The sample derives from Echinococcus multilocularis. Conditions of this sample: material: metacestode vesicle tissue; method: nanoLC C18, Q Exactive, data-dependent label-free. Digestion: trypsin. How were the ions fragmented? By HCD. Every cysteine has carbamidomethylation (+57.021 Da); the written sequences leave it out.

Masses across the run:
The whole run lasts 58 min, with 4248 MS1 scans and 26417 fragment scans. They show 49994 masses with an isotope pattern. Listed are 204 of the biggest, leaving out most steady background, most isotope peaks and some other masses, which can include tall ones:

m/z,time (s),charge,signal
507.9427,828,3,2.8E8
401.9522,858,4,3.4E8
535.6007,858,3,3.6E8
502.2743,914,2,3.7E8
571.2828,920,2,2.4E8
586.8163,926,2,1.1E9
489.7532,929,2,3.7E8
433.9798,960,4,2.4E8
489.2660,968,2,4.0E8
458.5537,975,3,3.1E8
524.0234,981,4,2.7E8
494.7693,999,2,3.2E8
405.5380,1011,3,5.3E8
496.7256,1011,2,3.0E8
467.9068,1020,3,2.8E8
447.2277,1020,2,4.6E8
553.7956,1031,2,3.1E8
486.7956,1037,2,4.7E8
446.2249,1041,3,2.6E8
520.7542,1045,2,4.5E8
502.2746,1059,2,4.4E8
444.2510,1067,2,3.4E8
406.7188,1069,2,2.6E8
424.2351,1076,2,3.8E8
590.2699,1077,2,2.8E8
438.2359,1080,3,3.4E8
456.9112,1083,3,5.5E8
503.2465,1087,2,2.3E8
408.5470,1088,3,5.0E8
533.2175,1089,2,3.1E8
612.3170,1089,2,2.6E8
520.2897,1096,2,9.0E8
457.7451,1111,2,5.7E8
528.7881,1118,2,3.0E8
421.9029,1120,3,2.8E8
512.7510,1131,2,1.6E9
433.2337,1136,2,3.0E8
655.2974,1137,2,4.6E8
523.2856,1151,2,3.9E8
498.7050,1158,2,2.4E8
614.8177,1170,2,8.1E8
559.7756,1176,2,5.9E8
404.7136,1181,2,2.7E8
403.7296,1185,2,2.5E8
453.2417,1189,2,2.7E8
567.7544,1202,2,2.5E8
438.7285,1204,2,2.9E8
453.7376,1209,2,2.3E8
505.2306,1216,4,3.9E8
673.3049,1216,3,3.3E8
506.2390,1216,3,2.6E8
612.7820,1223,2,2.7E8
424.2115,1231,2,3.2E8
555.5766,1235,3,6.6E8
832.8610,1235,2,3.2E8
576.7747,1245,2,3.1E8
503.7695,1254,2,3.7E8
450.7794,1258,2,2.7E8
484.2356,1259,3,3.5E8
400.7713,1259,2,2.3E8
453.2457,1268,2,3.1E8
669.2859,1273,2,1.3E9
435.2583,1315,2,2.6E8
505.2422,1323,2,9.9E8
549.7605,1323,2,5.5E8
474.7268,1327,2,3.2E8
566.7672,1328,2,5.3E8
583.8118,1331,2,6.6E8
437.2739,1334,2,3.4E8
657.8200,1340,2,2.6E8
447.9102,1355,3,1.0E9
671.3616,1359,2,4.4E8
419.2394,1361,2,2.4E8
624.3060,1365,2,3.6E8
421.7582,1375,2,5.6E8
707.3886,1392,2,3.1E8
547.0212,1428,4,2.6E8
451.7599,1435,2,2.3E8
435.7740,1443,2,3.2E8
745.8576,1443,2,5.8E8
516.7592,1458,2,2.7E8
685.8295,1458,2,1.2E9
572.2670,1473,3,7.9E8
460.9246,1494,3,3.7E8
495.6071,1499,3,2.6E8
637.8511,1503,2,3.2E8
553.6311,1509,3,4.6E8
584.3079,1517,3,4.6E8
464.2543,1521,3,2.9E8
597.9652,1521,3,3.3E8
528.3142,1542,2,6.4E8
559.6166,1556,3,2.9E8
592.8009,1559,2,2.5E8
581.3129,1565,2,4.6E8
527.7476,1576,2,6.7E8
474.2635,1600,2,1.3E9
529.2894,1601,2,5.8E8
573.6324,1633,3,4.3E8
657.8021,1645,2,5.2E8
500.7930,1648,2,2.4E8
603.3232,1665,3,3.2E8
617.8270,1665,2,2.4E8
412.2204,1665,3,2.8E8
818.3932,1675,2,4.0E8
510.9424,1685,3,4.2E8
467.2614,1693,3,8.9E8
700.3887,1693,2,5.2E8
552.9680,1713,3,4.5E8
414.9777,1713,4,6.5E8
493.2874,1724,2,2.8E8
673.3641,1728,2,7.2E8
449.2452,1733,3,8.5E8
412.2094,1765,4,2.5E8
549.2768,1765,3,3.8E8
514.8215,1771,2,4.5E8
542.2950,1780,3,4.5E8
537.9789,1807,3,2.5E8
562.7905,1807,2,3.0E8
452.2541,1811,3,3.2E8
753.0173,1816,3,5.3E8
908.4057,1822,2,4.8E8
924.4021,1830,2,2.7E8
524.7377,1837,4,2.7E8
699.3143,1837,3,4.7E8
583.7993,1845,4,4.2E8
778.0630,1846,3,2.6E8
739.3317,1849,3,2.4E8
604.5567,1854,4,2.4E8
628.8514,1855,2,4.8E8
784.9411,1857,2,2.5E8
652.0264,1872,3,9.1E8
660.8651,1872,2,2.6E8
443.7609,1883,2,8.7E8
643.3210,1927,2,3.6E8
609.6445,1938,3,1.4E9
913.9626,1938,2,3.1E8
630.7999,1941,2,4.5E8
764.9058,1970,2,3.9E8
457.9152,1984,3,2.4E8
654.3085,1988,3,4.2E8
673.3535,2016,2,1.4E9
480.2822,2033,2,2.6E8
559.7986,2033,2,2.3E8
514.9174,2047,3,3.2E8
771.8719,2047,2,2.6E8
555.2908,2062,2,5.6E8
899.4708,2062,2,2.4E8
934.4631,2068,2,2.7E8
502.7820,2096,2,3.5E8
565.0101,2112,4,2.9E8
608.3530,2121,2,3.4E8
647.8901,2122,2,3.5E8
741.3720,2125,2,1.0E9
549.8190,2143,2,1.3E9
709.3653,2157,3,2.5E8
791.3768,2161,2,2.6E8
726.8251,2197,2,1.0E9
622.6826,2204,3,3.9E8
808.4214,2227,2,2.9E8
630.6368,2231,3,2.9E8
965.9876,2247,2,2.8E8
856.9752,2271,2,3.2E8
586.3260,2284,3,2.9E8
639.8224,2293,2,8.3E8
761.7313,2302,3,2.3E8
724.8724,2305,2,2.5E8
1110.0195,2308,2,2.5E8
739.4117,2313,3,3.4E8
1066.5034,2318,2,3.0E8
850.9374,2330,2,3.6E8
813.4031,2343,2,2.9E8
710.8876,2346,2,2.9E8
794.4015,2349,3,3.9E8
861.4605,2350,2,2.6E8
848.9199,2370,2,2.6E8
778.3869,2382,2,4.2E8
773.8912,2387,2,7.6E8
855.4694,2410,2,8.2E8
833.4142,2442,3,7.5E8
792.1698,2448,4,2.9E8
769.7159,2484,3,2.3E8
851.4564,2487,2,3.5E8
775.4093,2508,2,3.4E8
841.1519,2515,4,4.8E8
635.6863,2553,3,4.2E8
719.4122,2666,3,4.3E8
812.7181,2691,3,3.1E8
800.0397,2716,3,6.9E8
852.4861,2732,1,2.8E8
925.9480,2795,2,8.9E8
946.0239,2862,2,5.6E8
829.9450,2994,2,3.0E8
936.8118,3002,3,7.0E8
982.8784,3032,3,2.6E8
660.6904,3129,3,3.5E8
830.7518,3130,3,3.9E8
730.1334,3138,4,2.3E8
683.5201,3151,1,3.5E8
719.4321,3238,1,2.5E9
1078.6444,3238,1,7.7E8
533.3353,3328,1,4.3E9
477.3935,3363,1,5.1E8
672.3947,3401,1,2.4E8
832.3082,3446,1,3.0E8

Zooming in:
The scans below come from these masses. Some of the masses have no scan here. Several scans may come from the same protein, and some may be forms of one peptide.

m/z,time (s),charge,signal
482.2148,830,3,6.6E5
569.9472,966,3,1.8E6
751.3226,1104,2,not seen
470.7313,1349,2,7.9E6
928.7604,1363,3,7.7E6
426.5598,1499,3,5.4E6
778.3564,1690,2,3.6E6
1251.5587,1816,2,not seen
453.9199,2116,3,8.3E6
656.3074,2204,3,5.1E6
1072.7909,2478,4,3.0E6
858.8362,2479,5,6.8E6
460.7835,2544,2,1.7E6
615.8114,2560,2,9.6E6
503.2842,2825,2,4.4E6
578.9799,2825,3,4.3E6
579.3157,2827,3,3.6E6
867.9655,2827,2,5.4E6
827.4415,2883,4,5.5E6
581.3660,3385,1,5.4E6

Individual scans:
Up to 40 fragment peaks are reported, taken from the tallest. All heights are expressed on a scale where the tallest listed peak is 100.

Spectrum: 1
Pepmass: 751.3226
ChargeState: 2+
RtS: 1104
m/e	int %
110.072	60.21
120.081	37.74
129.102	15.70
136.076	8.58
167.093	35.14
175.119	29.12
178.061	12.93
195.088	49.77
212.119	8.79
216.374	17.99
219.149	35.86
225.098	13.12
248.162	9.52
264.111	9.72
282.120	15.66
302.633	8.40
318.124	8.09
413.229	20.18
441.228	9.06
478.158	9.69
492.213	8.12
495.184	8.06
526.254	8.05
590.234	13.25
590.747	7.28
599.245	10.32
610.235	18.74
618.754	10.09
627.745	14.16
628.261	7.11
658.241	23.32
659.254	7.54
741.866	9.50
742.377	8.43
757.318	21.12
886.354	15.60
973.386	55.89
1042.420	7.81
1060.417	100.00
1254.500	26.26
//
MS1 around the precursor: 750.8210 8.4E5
Peak identities:
175.119	y1 +R
495.184	y3 +CC
658.241	y4 +Y
757.318	y5 +V
886.354	y6 +E
973.386	y7 +S
1060.417	y8 +S
599.245	y9 2+ +H
1254.500	y10 +G
627.745	y10 2+
441.228	b4
318.124	y2-NH3
478.158	y3-NH3
1042.420	y8-H2O
590.234	y9-H2O 2+
618.754	y10-H2O 2+
219.149	a2
413.229	a4
167.093	internal-GH-CO
195.088	internal-GH
225.098	internal-HS
264.111	internal-GHS-H2O
282.120	internal-GHS
110.072	imm H
120.081	imm F
136.076	imm Y
Interpretation: FVGHSSEVYCCR selected as M+1 [very high]
Protein: Proteasomal ATPase associated factor 1 (EmuJ_001114000, A0A068YMI7)

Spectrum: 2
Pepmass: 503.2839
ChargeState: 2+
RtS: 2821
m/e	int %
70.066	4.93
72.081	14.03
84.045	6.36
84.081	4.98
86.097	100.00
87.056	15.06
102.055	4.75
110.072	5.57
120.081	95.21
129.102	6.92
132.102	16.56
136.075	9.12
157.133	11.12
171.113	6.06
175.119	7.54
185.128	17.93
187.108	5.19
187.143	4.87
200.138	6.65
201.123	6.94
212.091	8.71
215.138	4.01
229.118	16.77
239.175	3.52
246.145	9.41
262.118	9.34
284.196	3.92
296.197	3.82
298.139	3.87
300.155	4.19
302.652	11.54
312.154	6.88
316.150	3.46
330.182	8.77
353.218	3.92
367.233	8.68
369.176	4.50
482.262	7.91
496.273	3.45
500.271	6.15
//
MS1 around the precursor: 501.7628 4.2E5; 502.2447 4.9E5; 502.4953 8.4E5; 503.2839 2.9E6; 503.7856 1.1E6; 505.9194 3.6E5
Peak identities:
132.102	y1 +L
246.145	y2 +N
185.128	b2 +IA
284.196	b3 +V
500.271	b5 +ES
229.118	y2-NH3
482.262	b5-H2O
157.133	a2
171.113	internal-AV
201.123	internal-SL
262.118	internal-FN
298.139	internal-VES-H2O
300.155	internal-AVE
316.150	internal-VES
72.081	imm V
84.045	imm E-H2O
86.097	imm L/I
87.056	imm N
102.055	imm E
120.081	imm F
Interpretation: IAVESLFNL [very high]
Protein: Proteasomal ATPase associated factor 1 (EmuJ_001114000, A0A068YMI7)

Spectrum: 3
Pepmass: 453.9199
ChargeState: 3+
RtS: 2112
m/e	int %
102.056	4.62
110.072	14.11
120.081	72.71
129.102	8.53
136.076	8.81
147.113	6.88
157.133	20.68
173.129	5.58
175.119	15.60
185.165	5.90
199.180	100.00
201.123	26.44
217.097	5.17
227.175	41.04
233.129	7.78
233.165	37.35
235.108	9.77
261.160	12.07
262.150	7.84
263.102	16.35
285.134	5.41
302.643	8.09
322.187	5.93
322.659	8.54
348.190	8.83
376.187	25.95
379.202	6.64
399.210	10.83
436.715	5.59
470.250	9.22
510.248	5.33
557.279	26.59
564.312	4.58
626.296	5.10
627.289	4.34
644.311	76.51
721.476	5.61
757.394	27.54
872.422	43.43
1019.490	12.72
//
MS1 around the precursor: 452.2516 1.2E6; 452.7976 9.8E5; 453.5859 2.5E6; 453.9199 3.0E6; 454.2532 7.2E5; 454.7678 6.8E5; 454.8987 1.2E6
Peak identities:
175.119	y1 +R
262.150	y2 +S
399.210	y3 +H
470.250	y4 +A
557.279	y5 +S
644.311	y6 +S
322.659	y6 2+
757.394	y7 +I
379.202	y7 2+
872.422	y8 +D
436.715	y8 2+
1019.490	y9 +F
510.248	y9 2+
227.175	b2 +LL
626.296	y6-H2O
627.289	y6-NH3
199.180	a2
173.129	internal-IS-CO
201.123	internal-IS
233.165	internal-LF-CO
235.108	internal-FD-CO
261.160	internal-LF
263.102	internal-FD
376.187	internal-LFD
110.072	imm H
120.081	imm F
Interpretation: LLLFDISSAHSR selected as M+1 [very high]
Protein: Proteasomal ATPase associated factor 1 (EmuJ_001114000, A0A068YMI7)

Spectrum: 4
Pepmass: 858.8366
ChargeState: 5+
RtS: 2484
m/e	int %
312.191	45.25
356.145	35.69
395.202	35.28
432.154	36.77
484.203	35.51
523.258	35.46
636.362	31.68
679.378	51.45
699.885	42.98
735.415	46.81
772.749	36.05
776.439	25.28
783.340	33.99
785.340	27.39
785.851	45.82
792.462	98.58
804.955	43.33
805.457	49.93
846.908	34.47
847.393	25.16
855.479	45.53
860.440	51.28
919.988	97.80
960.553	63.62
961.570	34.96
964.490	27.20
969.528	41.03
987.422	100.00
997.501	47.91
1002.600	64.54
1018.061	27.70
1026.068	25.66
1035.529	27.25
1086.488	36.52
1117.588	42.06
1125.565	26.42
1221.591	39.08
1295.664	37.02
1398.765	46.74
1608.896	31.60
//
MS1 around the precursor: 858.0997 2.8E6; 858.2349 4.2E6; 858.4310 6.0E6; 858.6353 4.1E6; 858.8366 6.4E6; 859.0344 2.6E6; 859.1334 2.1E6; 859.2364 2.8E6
Peak identities:
1117.588	y9
1398.765	y12 +PAL
699.885	y12 2+
1608.896	y14 +PL
804.955	y14 2+
855.479	y15 2+ +T
960.553	y17 2+ +PI
1018.061	y18 2+ +D
964.490	b8
1035.529	b9 +A
1221.591	b11 +GE
312.191	internal-PIT
432.154	internal-CGVD
805.457	y14 2+ iso1
Interpretation: IFSERPYAAGELDDQIMCGVDPITPLPALPKDEEMIKK selected as M+3 [high]
Protein: Family C2 unassigned peptidase (C02 family) (EmuJ_000319100, A0A068XZA3)

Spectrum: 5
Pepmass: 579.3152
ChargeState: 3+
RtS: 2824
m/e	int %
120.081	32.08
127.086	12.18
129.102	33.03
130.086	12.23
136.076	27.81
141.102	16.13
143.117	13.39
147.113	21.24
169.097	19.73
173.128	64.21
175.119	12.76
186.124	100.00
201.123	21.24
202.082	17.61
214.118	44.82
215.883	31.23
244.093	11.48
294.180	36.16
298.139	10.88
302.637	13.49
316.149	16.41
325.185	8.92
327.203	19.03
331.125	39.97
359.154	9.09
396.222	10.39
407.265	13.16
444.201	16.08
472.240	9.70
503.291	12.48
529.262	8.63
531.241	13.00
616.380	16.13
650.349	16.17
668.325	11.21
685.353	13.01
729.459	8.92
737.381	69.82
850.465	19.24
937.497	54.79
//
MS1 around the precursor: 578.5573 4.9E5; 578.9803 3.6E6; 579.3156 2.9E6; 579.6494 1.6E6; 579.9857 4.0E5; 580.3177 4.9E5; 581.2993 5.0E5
Peak identities:
147.113	y1 +K
294.180	y2 +F
407.265	y3 +I
650.349	y5 +NE
737.381	y6 +S
850.465	y7 +I
937.497	y8 +S
214.118	b2 +NV
327.203	b3 +L
529.262	b5 +SD
685.353	b7 +VG
129.102	y1-H2O
130.086	y1-NH3
396.222	b4-H2O
668.325	b7-NH3
186.124	a2
173.128	internal-LS-CO
201.123	internal-LS
202.082	internal-SN
244.093	internal-NE
298.139	internal-LSD-H2O
316.149	internal-LSD
331.125	internal-SNE
359.154	internal-SDVG
120.081	imm F
Interpretation: NVLSDVGISISNEIFK selected as M+1 [very high]
Protein: Family C2 unassigned peptidase (C02 family) (EmuJ_000319100, A0A068XZA3)

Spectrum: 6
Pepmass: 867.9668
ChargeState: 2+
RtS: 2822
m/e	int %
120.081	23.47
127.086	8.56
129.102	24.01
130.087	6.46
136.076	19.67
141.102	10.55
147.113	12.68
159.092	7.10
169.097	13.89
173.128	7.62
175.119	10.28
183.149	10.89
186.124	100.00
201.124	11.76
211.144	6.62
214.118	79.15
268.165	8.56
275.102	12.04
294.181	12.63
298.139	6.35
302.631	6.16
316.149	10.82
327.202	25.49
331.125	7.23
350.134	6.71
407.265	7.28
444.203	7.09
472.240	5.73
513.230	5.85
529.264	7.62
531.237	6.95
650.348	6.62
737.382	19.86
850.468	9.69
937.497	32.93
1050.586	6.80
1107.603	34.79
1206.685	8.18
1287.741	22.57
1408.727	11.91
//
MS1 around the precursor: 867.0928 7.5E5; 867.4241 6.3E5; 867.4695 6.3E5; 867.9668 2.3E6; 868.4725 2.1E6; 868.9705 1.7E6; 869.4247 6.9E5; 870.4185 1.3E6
Peak identities:
147.113	y1 +K
294.181	y2 +F
407.265	y3 +I
650.348	y5 +NE
737.382	y6 +S
850.468	y7 +I
937.497	y8 +S
1050.586	y9 +I
1107.603	y10 +G
1408.727	y13 +SDV
214.118	b2 +NV
327.202	b3 +L
529.264	b5 +SD
129.102	y1-H2O
130.087	y1-NH3
186.124	a2
173.128	internal-LS-CO
201.124	internal-LS
298.139	internal-LSD-H2O
316.149	internal-LSD
331.125	internal-SNE
120.081	imm F
Interpretation: NVLSDVGISISNEIFK [very high]
Protein: Family C2 unassigned peptidase (C02 family) (EmuJ_000319100, A0A068XZA3)

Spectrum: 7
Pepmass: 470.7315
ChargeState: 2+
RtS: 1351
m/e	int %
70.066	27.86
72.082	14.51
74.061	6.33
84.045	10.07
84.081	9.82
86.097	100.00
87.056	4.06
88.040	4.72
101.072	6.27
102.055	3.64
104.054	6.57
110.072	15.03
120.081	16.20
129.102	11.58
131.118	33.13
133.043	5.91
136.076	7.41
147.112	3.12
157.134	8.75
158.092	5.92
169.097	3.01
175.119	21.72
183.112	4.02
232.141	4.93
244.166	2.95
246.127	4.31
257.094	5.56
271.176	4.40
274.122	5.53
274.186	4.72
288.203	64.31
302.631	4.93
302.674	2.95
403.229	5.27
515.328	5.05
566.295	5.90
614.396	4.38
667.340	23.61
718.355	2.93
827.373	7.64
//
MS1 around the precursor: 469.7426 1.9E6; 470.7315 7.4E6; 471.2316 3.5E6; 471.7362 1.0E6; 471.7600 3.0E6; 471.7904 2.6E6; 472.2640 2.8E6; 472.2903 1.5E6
Peak identities:
175.119	y1 +R
288.203	y2 +L
403.229	y3 +D
566.295	y4 +Y
667.340	y5 +T
827.373	y6 +C
274.122	b2 +LC
158.092	y1-NH3
271.176	y2-NH3
246.127	a2
74.061	imm T
86.097	imm L/I
88.040	imm D
133.043	imm C(cam)
136.076	imm Y
Interpretation: LCTYDLR [very high]
Protein: Family C2 unassigned peptidase (C02 family) (EmuJ_000319100, A0A068XZA3)

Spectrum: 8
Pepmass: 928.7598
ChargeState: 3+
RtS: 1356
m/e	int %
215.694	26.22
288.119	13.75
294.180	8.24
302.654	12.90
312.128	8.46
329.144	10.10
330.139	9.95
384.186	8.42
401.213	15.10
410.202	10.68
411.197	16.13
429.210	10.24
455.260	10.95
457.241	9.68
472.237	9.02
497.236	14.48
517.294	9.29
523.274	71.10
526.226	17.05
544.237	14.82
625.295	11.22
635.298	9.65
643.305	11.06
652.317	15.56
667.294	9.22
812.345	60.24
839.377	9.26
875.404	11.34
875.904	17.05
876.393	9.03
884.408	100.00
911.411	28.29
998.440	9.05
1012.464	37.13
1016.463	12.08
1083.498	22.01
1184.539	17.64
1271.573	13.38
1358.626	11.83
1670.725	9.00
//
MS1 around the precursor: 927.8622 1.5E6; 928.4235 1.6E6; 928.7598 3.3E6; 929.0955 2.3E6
Peak identities:
523.274	y5
652.317	y6 +E
812.345	y7 +C
911.411	y8 +V
1012.464	y9 +T
1083.498	y10 +A
1184.539	y11 +T
1271.573	y12 +S
1358.626	y13 +S
884.408	y17 2+
330.139	b5
429.210	b6 +V
544.237	b7 +D
643.305	b8 +V
1016.463	b12
635.298	y6-NH3
875.404	y17-H2O 2+
875.904	y17-NH3 2+
312.128	b5-H2O
411.197	b6-H2O
526.226	b7-H2O
625.295	b8-H2O
998.440	b12-H2O
401.213	a6
329.144	internal-GGVD
410.202	internal-NPPT
497.236	internal-PPTNS
Interpretation: AGSGGVDVTSANPPTNSSTATVCEPGGHR selected as M+1 [very high]
Protein: Proteasomal ATPase associated factor 1 (EmuJ_001114000, A0A068YMI7)

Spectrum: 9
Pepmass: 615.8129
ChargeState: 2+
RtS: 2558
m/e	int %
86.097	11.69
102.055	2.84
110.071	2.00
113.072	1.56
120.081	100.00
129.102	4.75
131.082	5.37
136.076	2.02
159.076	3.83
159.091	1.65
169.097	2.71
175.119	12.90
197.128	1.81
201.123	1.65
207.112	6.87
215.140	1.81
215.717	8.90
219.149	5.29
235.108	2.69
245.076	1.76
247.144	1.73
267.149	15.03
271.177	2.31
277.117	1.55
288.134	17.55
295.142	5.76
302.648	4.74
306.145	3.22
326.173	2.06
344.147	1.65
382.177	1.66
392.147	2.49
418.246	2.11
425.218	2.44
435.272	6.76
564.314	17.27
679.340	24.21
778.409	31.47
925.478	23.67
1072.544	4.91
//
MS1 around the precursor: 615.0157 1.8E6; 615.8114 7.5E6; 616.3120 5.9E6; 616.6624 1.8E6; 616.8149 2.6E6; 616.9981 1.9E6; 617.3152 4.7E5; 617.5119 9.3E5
Peak identities:
175.119	y1 +R
435.272	y3 +FL
564.314	y4 +E
679.340	y5 +D
778.409	y6 +V
925.478	y7 +F
1072.544	y8 +F
159.076	b2 +AS
306.145	b3 +F
271.177	y2-NH3
418.246	y3-NH3
288.134	b3-H2O
131.082	a2
207.112	internal-SF-CO
219.149	internal-FV-CO
235.108	internal-SF
245.076	internal-DE
247.144	internal-FV
267.149	internal-FF-CO
277.117	internal-EF
295.142	internal-FF
344.147	internal-VDE
382.177	internal-SFF
392.147	internal-DEF
86.097	imm L/I
102.055	imm E
120.081	imm F
Interpretation: ASFFVDEFLR [very high]
Protein: Family C2 unassigned peptidase (C02 family) (EmuJ_000319100, A0A068XZA3)

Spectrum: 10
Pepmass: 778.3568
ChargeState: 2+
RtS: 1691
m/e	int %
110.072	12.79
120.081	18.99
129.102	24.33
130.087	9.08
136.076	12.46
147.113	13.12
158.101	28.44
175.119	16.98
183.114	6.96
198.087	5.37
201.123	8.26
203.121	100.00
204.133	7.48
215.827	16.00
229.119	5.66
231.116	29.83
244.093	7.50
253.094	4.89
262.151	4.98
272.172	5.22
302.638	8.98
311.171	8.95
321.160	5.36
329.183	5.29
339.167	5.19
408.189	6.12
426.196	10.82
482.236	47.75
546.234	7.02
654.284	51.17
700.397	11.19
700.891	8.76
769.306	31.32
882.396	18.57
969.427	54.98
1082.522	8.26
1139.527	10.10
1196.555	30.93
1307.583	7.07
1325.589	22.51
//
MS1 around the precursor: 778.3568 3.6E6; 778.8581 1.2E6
Peak identities:
175.119	y1 +R
262.151	y2 +S
482.236	y4 +GY
654.284	y6 +GD
769.306	y7 +D
882.396	y8 +I
969.427	y9 +S
1139.527	y11 +GL
1196.555	y12 +G
1325.589	y13 +E
231.116	b2 +MV
408.189	y3-NH3
1307.583	y13-H2O
203.121	a2
183.114	internal-LS-H2O
201.123	internal-LS
229.119	internal-VE
244.093	internal-EGG
136.076	imm Y
Interpretation: MVEGGLSIDGDGYSR [very high]
Protein: Proteasomal ATPase associated factor 1 (EmuJ_001114000, A0A068YMI7)

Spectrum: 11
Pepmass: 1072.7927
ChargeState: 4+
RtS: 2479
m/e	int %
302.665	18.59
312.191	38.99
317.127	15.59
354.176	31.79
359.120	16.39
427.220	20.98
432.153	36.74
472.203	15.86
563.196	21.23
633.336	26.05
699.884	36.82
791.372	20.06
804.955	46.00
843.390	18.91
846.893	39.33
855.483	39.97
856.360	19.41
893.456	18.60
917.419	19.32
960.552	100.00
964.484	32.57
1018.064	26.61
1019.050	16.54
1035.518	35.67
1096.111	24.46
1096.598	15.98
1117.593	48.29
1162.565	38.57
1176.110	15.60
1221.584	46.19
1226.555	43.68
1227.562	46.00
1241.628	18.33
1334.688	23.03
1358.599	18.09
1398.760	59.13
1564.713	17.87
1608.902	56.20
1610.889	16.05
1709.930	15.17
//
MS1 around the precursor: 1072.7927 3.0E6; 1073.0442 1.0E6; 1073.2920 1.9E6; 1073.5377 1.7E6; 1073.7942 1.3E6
Peak identities:
1117.593	y9
1398.760	y12 +PAL
699.884	y12 2+
1608.902	y14 +PL
804.955	y14 2+
1709.930	y15 +T
855.483	y15 2+
960.552	y17 2+ +PI
1018.064	y18 2+ +D
1096.111	y20 2+ +GV
1176.110	y21 2+ +C
1241.628	y22 2+ +M
633.336	b5
893.456	b7 +PY
964.484	b8 +A
1035.518	b9 +A
1221.584	b11 +GE
1334.688	b12 +L
1564.713	b14 +DD
846.893	b15 2+ +Q
312.191	internal-PIT
317.127	internal-CGV
359.120	internal-DDQ
427.220	internal-DPIT
432.153	internal-CGVD
472.203	internal-LDDQ
Interpretation: IFSERPYAAGELDDQIMCGVDPITPLPALPKDEEMIKK selected as M+1 [high]
Protein: Family C2 unassigned peptidase (C02 family) (EmuJ_000319100, A0A068XZA3)

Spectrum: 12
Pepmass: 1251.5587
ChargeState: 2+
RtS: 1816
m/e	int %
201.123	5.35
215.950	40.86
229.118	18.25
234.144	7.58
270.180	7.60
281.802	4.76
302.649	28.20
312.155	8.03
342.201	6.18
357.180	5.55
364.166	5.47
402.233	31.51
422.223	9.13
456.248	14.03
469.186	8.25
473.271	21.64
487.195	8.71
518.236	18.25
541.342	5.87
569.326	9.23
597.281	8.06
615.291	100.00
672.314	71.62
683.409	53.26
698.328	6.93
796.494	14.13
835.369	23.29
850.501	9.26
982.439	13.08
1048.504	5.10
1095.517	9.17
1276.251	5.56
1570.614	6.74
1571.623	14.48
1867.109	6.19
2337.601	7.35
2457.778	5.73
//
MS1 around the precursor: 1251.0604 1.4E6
Peak identities:
234.144	y2 +SK
422.223	y4 +ST
1570.614	y14
229.118	b2 +VE
342.201	b3 +I
615.291	b6 +SEG
597.281	b6-H2O
698.328	b7-H2O
201.123	a2
1571.623	y14 iso1
Interpretation: VEISEGTLTPDTSDVDCCVSTSK selected as M+2 [high]
Protein: Proteasomal ATPase associated factor 1 (EmuJ_001114000, A0A068YMI7)

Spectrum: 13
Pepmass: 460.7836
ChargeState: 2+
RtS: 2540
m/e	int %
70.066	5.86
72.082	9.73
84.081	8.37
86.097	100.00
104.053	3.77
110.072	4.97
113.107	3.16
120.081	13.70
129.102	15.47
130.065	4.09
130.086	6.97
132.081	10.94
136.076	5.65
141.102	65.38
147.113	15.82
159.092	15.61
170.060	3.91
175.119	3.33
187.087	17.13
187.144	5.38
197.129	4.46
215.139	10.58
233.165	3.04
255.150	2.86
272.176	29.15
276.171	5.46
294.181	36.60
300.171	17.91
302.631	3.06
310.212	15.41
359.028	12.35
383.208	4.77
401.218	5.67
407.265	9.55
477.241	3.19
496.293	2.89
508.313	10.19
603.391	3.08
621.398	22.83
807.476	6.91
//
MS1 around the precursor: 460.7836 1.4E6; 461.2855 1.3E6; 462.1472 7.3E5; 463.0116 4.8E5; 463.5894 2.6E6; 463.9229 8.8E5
Peak identities:
147.113	y1 +K
294.181	y2 +F
407.265	y3 +I
508.313	y4 +T
621.398	y5 +L
807.476	y6 +W
300.171	b2 +LW
129.102	y1-H2O
130.086	y1-NH3
276.171	y2-H2O
603.391	y5-H2O
496.293	b4-H2O
272.176	a2
187.144	internal-LT-CO
197.129	internal-LT-H2O
215.139	internal-LT
383.208	internal-WLT-H2O
401.218	internal-WLT
84.081	imm K-NH3
86.097	imm L/I
120.081	imm F
159.092	imm W
Interpretation: LWLTIFK [very high]
Protein: Family C2 unassigned peptidase (C02 family) (EmuJ_000319100, A0A068XZA3)

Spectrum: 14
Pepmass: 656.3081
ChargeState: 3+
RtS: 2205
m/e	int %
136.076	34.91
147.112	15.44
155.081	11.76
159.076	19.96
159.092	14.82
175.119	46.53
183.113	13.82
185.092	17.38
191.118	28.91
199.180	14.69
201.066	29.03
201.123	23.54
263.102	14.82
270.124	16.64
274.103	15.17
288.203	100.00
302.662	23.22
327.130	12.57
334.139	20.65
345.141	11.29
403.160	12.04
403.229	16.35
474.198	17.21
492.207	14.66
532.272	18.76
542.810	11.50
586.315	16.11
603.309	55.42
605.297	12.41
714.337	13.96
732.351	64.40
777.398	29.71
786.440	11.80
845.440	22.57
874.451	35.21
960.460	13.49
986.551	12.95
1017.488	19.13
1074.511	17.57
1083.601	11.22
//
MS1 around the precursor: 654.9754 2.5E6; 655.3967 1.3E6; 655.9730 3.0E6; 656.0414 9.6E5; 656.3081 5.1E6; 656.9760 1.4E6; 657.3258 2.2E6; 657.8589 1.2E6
Peak identities:
175.119	y1 +R
288.203	y2 +L
403.229	y3 +D
532.272	y4 +E
603.309	y5 +A
732.351	y6 +E
845.440	y7 +I
960.460	y8 +D
1017.488	y9 +G
159.076	b2 +SA
492.207	b5 +FDA
605.297	b6 +I
714.337	y6-H2O
403.160	b4-H2O
474.198	b5-H2O
263.102	internal-FD
274.103	internal-GDT
334.139	internal-AFD
345.141	internal-AGDT
Interpretation: SAFDAIAGDTGDIEAEDLR selected as M+1 [very high]
Protein: Family C2 unassigned peptidase (C02 family) (EmuJ_000319100, A0A068XZA3)

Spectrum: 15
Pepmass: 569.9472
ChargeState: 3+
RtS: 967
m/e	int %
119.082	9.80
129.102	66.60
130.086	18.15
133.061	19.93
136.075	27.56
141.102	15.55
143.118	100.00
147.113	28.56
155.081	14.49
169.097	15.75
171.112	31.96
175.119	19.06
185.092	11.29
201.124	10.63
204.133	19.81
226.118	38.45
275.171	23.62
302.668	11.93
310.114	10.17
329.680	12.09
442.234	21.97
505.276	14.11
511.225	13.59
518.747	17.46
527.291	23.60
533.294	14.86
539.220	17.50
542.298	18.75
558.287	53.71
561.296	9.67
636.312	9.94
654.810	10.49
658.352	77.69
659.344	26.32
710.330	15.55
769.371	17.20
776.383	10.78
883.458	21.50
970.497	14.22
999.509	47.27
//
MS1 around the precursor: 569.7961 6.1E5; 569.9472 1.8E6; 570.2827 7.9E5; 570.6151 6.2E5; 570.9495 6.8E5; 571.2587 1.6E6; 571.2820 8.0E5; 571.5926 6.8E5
Peak identities:
147.113	y1 +K
204.133	y2 +G
275.171	y3 +A
558.287	y6 +PGE
999.509	y11
654.810	y14 2+ +N[+0.9840]GH
769.371	y16 2+ +TQ
171.112	b2 +AV
129.102	y1-H2O
130.086	y1-NH3
710.330	y15-NH3 2+
143.118	a2
155.081	internal-PG
201.124	internal-VT
310.114	internal-N[+0.9840]GH
Interpretation: AVTQN[+0.9840]GHPGSVTPGEAGK [high]
Protein: Ankyrin repeat containing (EmuJ_001115100, A0A068YMU4)

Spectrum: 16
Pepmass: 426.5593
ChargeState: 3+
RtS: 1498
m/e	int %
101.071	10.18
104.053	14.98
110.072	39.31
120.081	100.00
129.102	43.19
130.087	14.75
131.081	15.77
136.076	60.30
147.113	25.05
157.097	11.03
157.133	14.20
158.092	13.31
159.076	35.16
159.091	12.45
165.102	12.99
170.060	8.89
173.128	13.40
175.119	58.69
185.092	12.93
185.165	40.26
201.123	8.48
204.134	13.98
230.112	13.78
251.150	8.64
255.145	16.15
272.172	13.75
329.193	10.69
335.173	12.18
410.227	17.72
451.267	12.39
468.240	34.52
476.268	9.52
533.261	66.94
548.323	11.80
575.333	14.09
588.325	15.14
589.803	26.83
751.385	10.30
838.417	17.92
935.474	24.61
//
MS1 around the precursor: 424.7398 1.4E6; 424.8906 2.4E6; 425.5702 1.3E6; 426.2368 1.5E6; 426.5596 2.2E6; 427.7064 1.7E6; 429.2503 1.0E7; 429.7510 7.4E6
Peak identities:
175.119	y1 +R
451.267	y3 +YL
588.325	y4 +H
751.385	y5 +Y
838.417	y6 +S
935.474	y7 +P
468.240	y7 2+
159.076	b2 +TG
230.112	b3 +A
158.092	y1-NH3
131.081	a2
110.072	imm H
136.076	imm Y
Interpretation: TGAIPSYHYLR [very high]
Protein: Ankyrin repeat containing (EmuJ_001115100, A0A068YMU4)

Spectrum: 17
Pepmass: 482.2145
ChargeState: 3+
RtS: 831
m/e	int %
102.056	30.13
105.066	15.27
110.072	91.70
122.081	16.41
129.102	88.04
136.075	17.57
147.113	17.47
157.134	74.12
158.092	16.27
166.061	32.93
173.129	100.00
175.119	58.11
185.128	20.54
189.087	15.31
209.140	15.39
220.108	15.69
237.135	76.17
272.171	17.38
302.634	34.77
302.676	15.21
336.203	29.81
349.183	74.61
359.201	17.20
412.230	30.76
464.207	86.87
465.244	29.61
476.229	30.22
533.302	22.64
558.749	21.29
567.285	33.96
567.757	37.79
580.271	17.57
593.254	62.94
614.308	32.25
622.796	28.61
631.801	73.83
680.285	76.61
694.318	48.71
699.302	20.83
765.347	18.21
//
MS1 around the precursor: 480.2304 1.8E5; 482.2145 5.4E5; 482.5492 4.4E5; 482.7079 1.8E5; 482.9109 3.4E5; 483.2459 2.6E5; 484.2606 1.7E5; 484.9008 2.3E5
Peak identities:
175.119	y1 +R
349.183	y3 +SS
464.207	y4 +D
593.254	y5 +E
680.285	y6 +S
237.135	b2 +VH
336.203	b3 +V
465.244	b4 +E
580.271	b5 +D
694.318	b6 +N
765.347	b7 +A
158.092	y1-NH3
209.140	a2
102.056	imm E
110.072	imm H
Interpretation: VHVEDNASEDSSR [very high]
Protein: Zinc finger protein 26 (EmuJ_000920300, A0A068YGS8)

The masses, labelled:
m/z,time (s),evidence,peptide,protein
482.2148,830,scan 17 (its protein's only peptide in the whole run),VHVEDNASEDSSR,Zinc finger protein 26 (A0A068YGS8) (rests on one peptide)
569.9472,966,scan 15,AVTQN[+0.9840]GHPGSVTPGEAGK,Ankyrin repeat containing (A0A068YMU4)
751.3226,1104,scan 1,FVGHSSEVYCCR selected as M+1,Proteasomal ATPase associated factor 1 (A0A068YMI7)
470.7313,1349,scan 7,LCTYDLR,Family C2 unassigned peptidase (C02 family) (A0A068XZA3)
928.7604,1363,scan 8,AGSGGVDVTSANPPTNSSTATVCEPGGHR selected as M+1,Proteasomal ATPase associated factor 1 (A0A068YMI7)
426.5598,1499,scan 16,TGAIPSYHYLR,Ankyrin repeat containing (A0A068YMU4)
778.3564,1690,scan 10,MVEGGLSIDGDGYSR,Proteasomal ATPase associated factor 1 (A0A068YMI7)
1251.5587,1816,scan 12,VEISEGTLTPDTSDVDCCVSTSK selected as M+2,Proteasomal ATPase associated factor 1 (A0A068YMI7)
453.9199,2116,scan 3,LLLFDISSAHSR selected as M+1,Proteasomal ATPase associated factor 1 (A0A068YMI7)
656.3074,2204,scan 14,SAFDAIAGDTGDIEAEDLR selected as M+1,Family C2 unassigned peptidase (C02 family) (A0A068XZA3)
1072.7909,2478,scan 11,IFSERPYAAGELDDQIMCGVDPITPLPALPKDEEMIKK selected as M+1,Family C2 unassigned peptidase (C02 family) (A0A068XZA3)
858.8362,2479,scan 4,IFSERPYAAGELDDQIMCGVDPITPLPALPKDEEMIKK selected as M+3,Family C2 unassigned peptidase (C02 family) (A0A068XZA3)
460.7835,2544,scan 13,LWLTIFK,Family C2 unassigned peptidase (C02 family) (A0A068XZA3)
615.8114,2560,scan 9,ASFFVDEFLR,Family C2 unassigned peptidase (C02 family) (A0A068XZA3)
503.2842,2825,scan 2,IAVESLFNL,Proteasomal ATPase associated factor 1 (A0A068YMI7)
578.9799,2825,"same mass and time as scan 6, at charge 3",NVLSDVGISISNEIFK,Family C2 unassigned peptidase (C02 family) (A0A068XZA3)
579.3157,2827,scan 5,NVLSDVGISISNEIFK selected as M+1,Family C2 unassigned peptidase (C02 family) (A0A068XZA3)
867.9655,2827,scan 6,NVLSDVGISISNEIFK,Family C2 unassigned peptidase (C02 family) (A0A068XZA3)
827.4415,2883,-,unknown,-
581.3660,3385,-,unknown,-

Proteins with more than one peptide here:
- Scans 1, 2, 3, 8, 10 and 12: 6 peptides of Proteasomal ATPase associated factor 1 (EmuJ_001114000, A0A068YMI7). These scans cover residues 38-60, 131-142, 175-203, 318-329, 442-456 and 496-504 of its 504 residues.
- Scans 4, 5, 6, 7, 9, 11, 13 and 14: 6 peptides of Family C2 unassigned peptidase (C02 family) (EmuJ_000319100, A0A068XZA3). These scans cover residues 558-595, 598-616, 668-674, 684-706 and 749-758 of its 763 residues.
- Scans 15 and 16: 2 peptides of Ankyrin repeat containing (EmuJ_001115100, A0A068YMU4). These scans cover residues 182-199 and 357-367 of its 412 residues.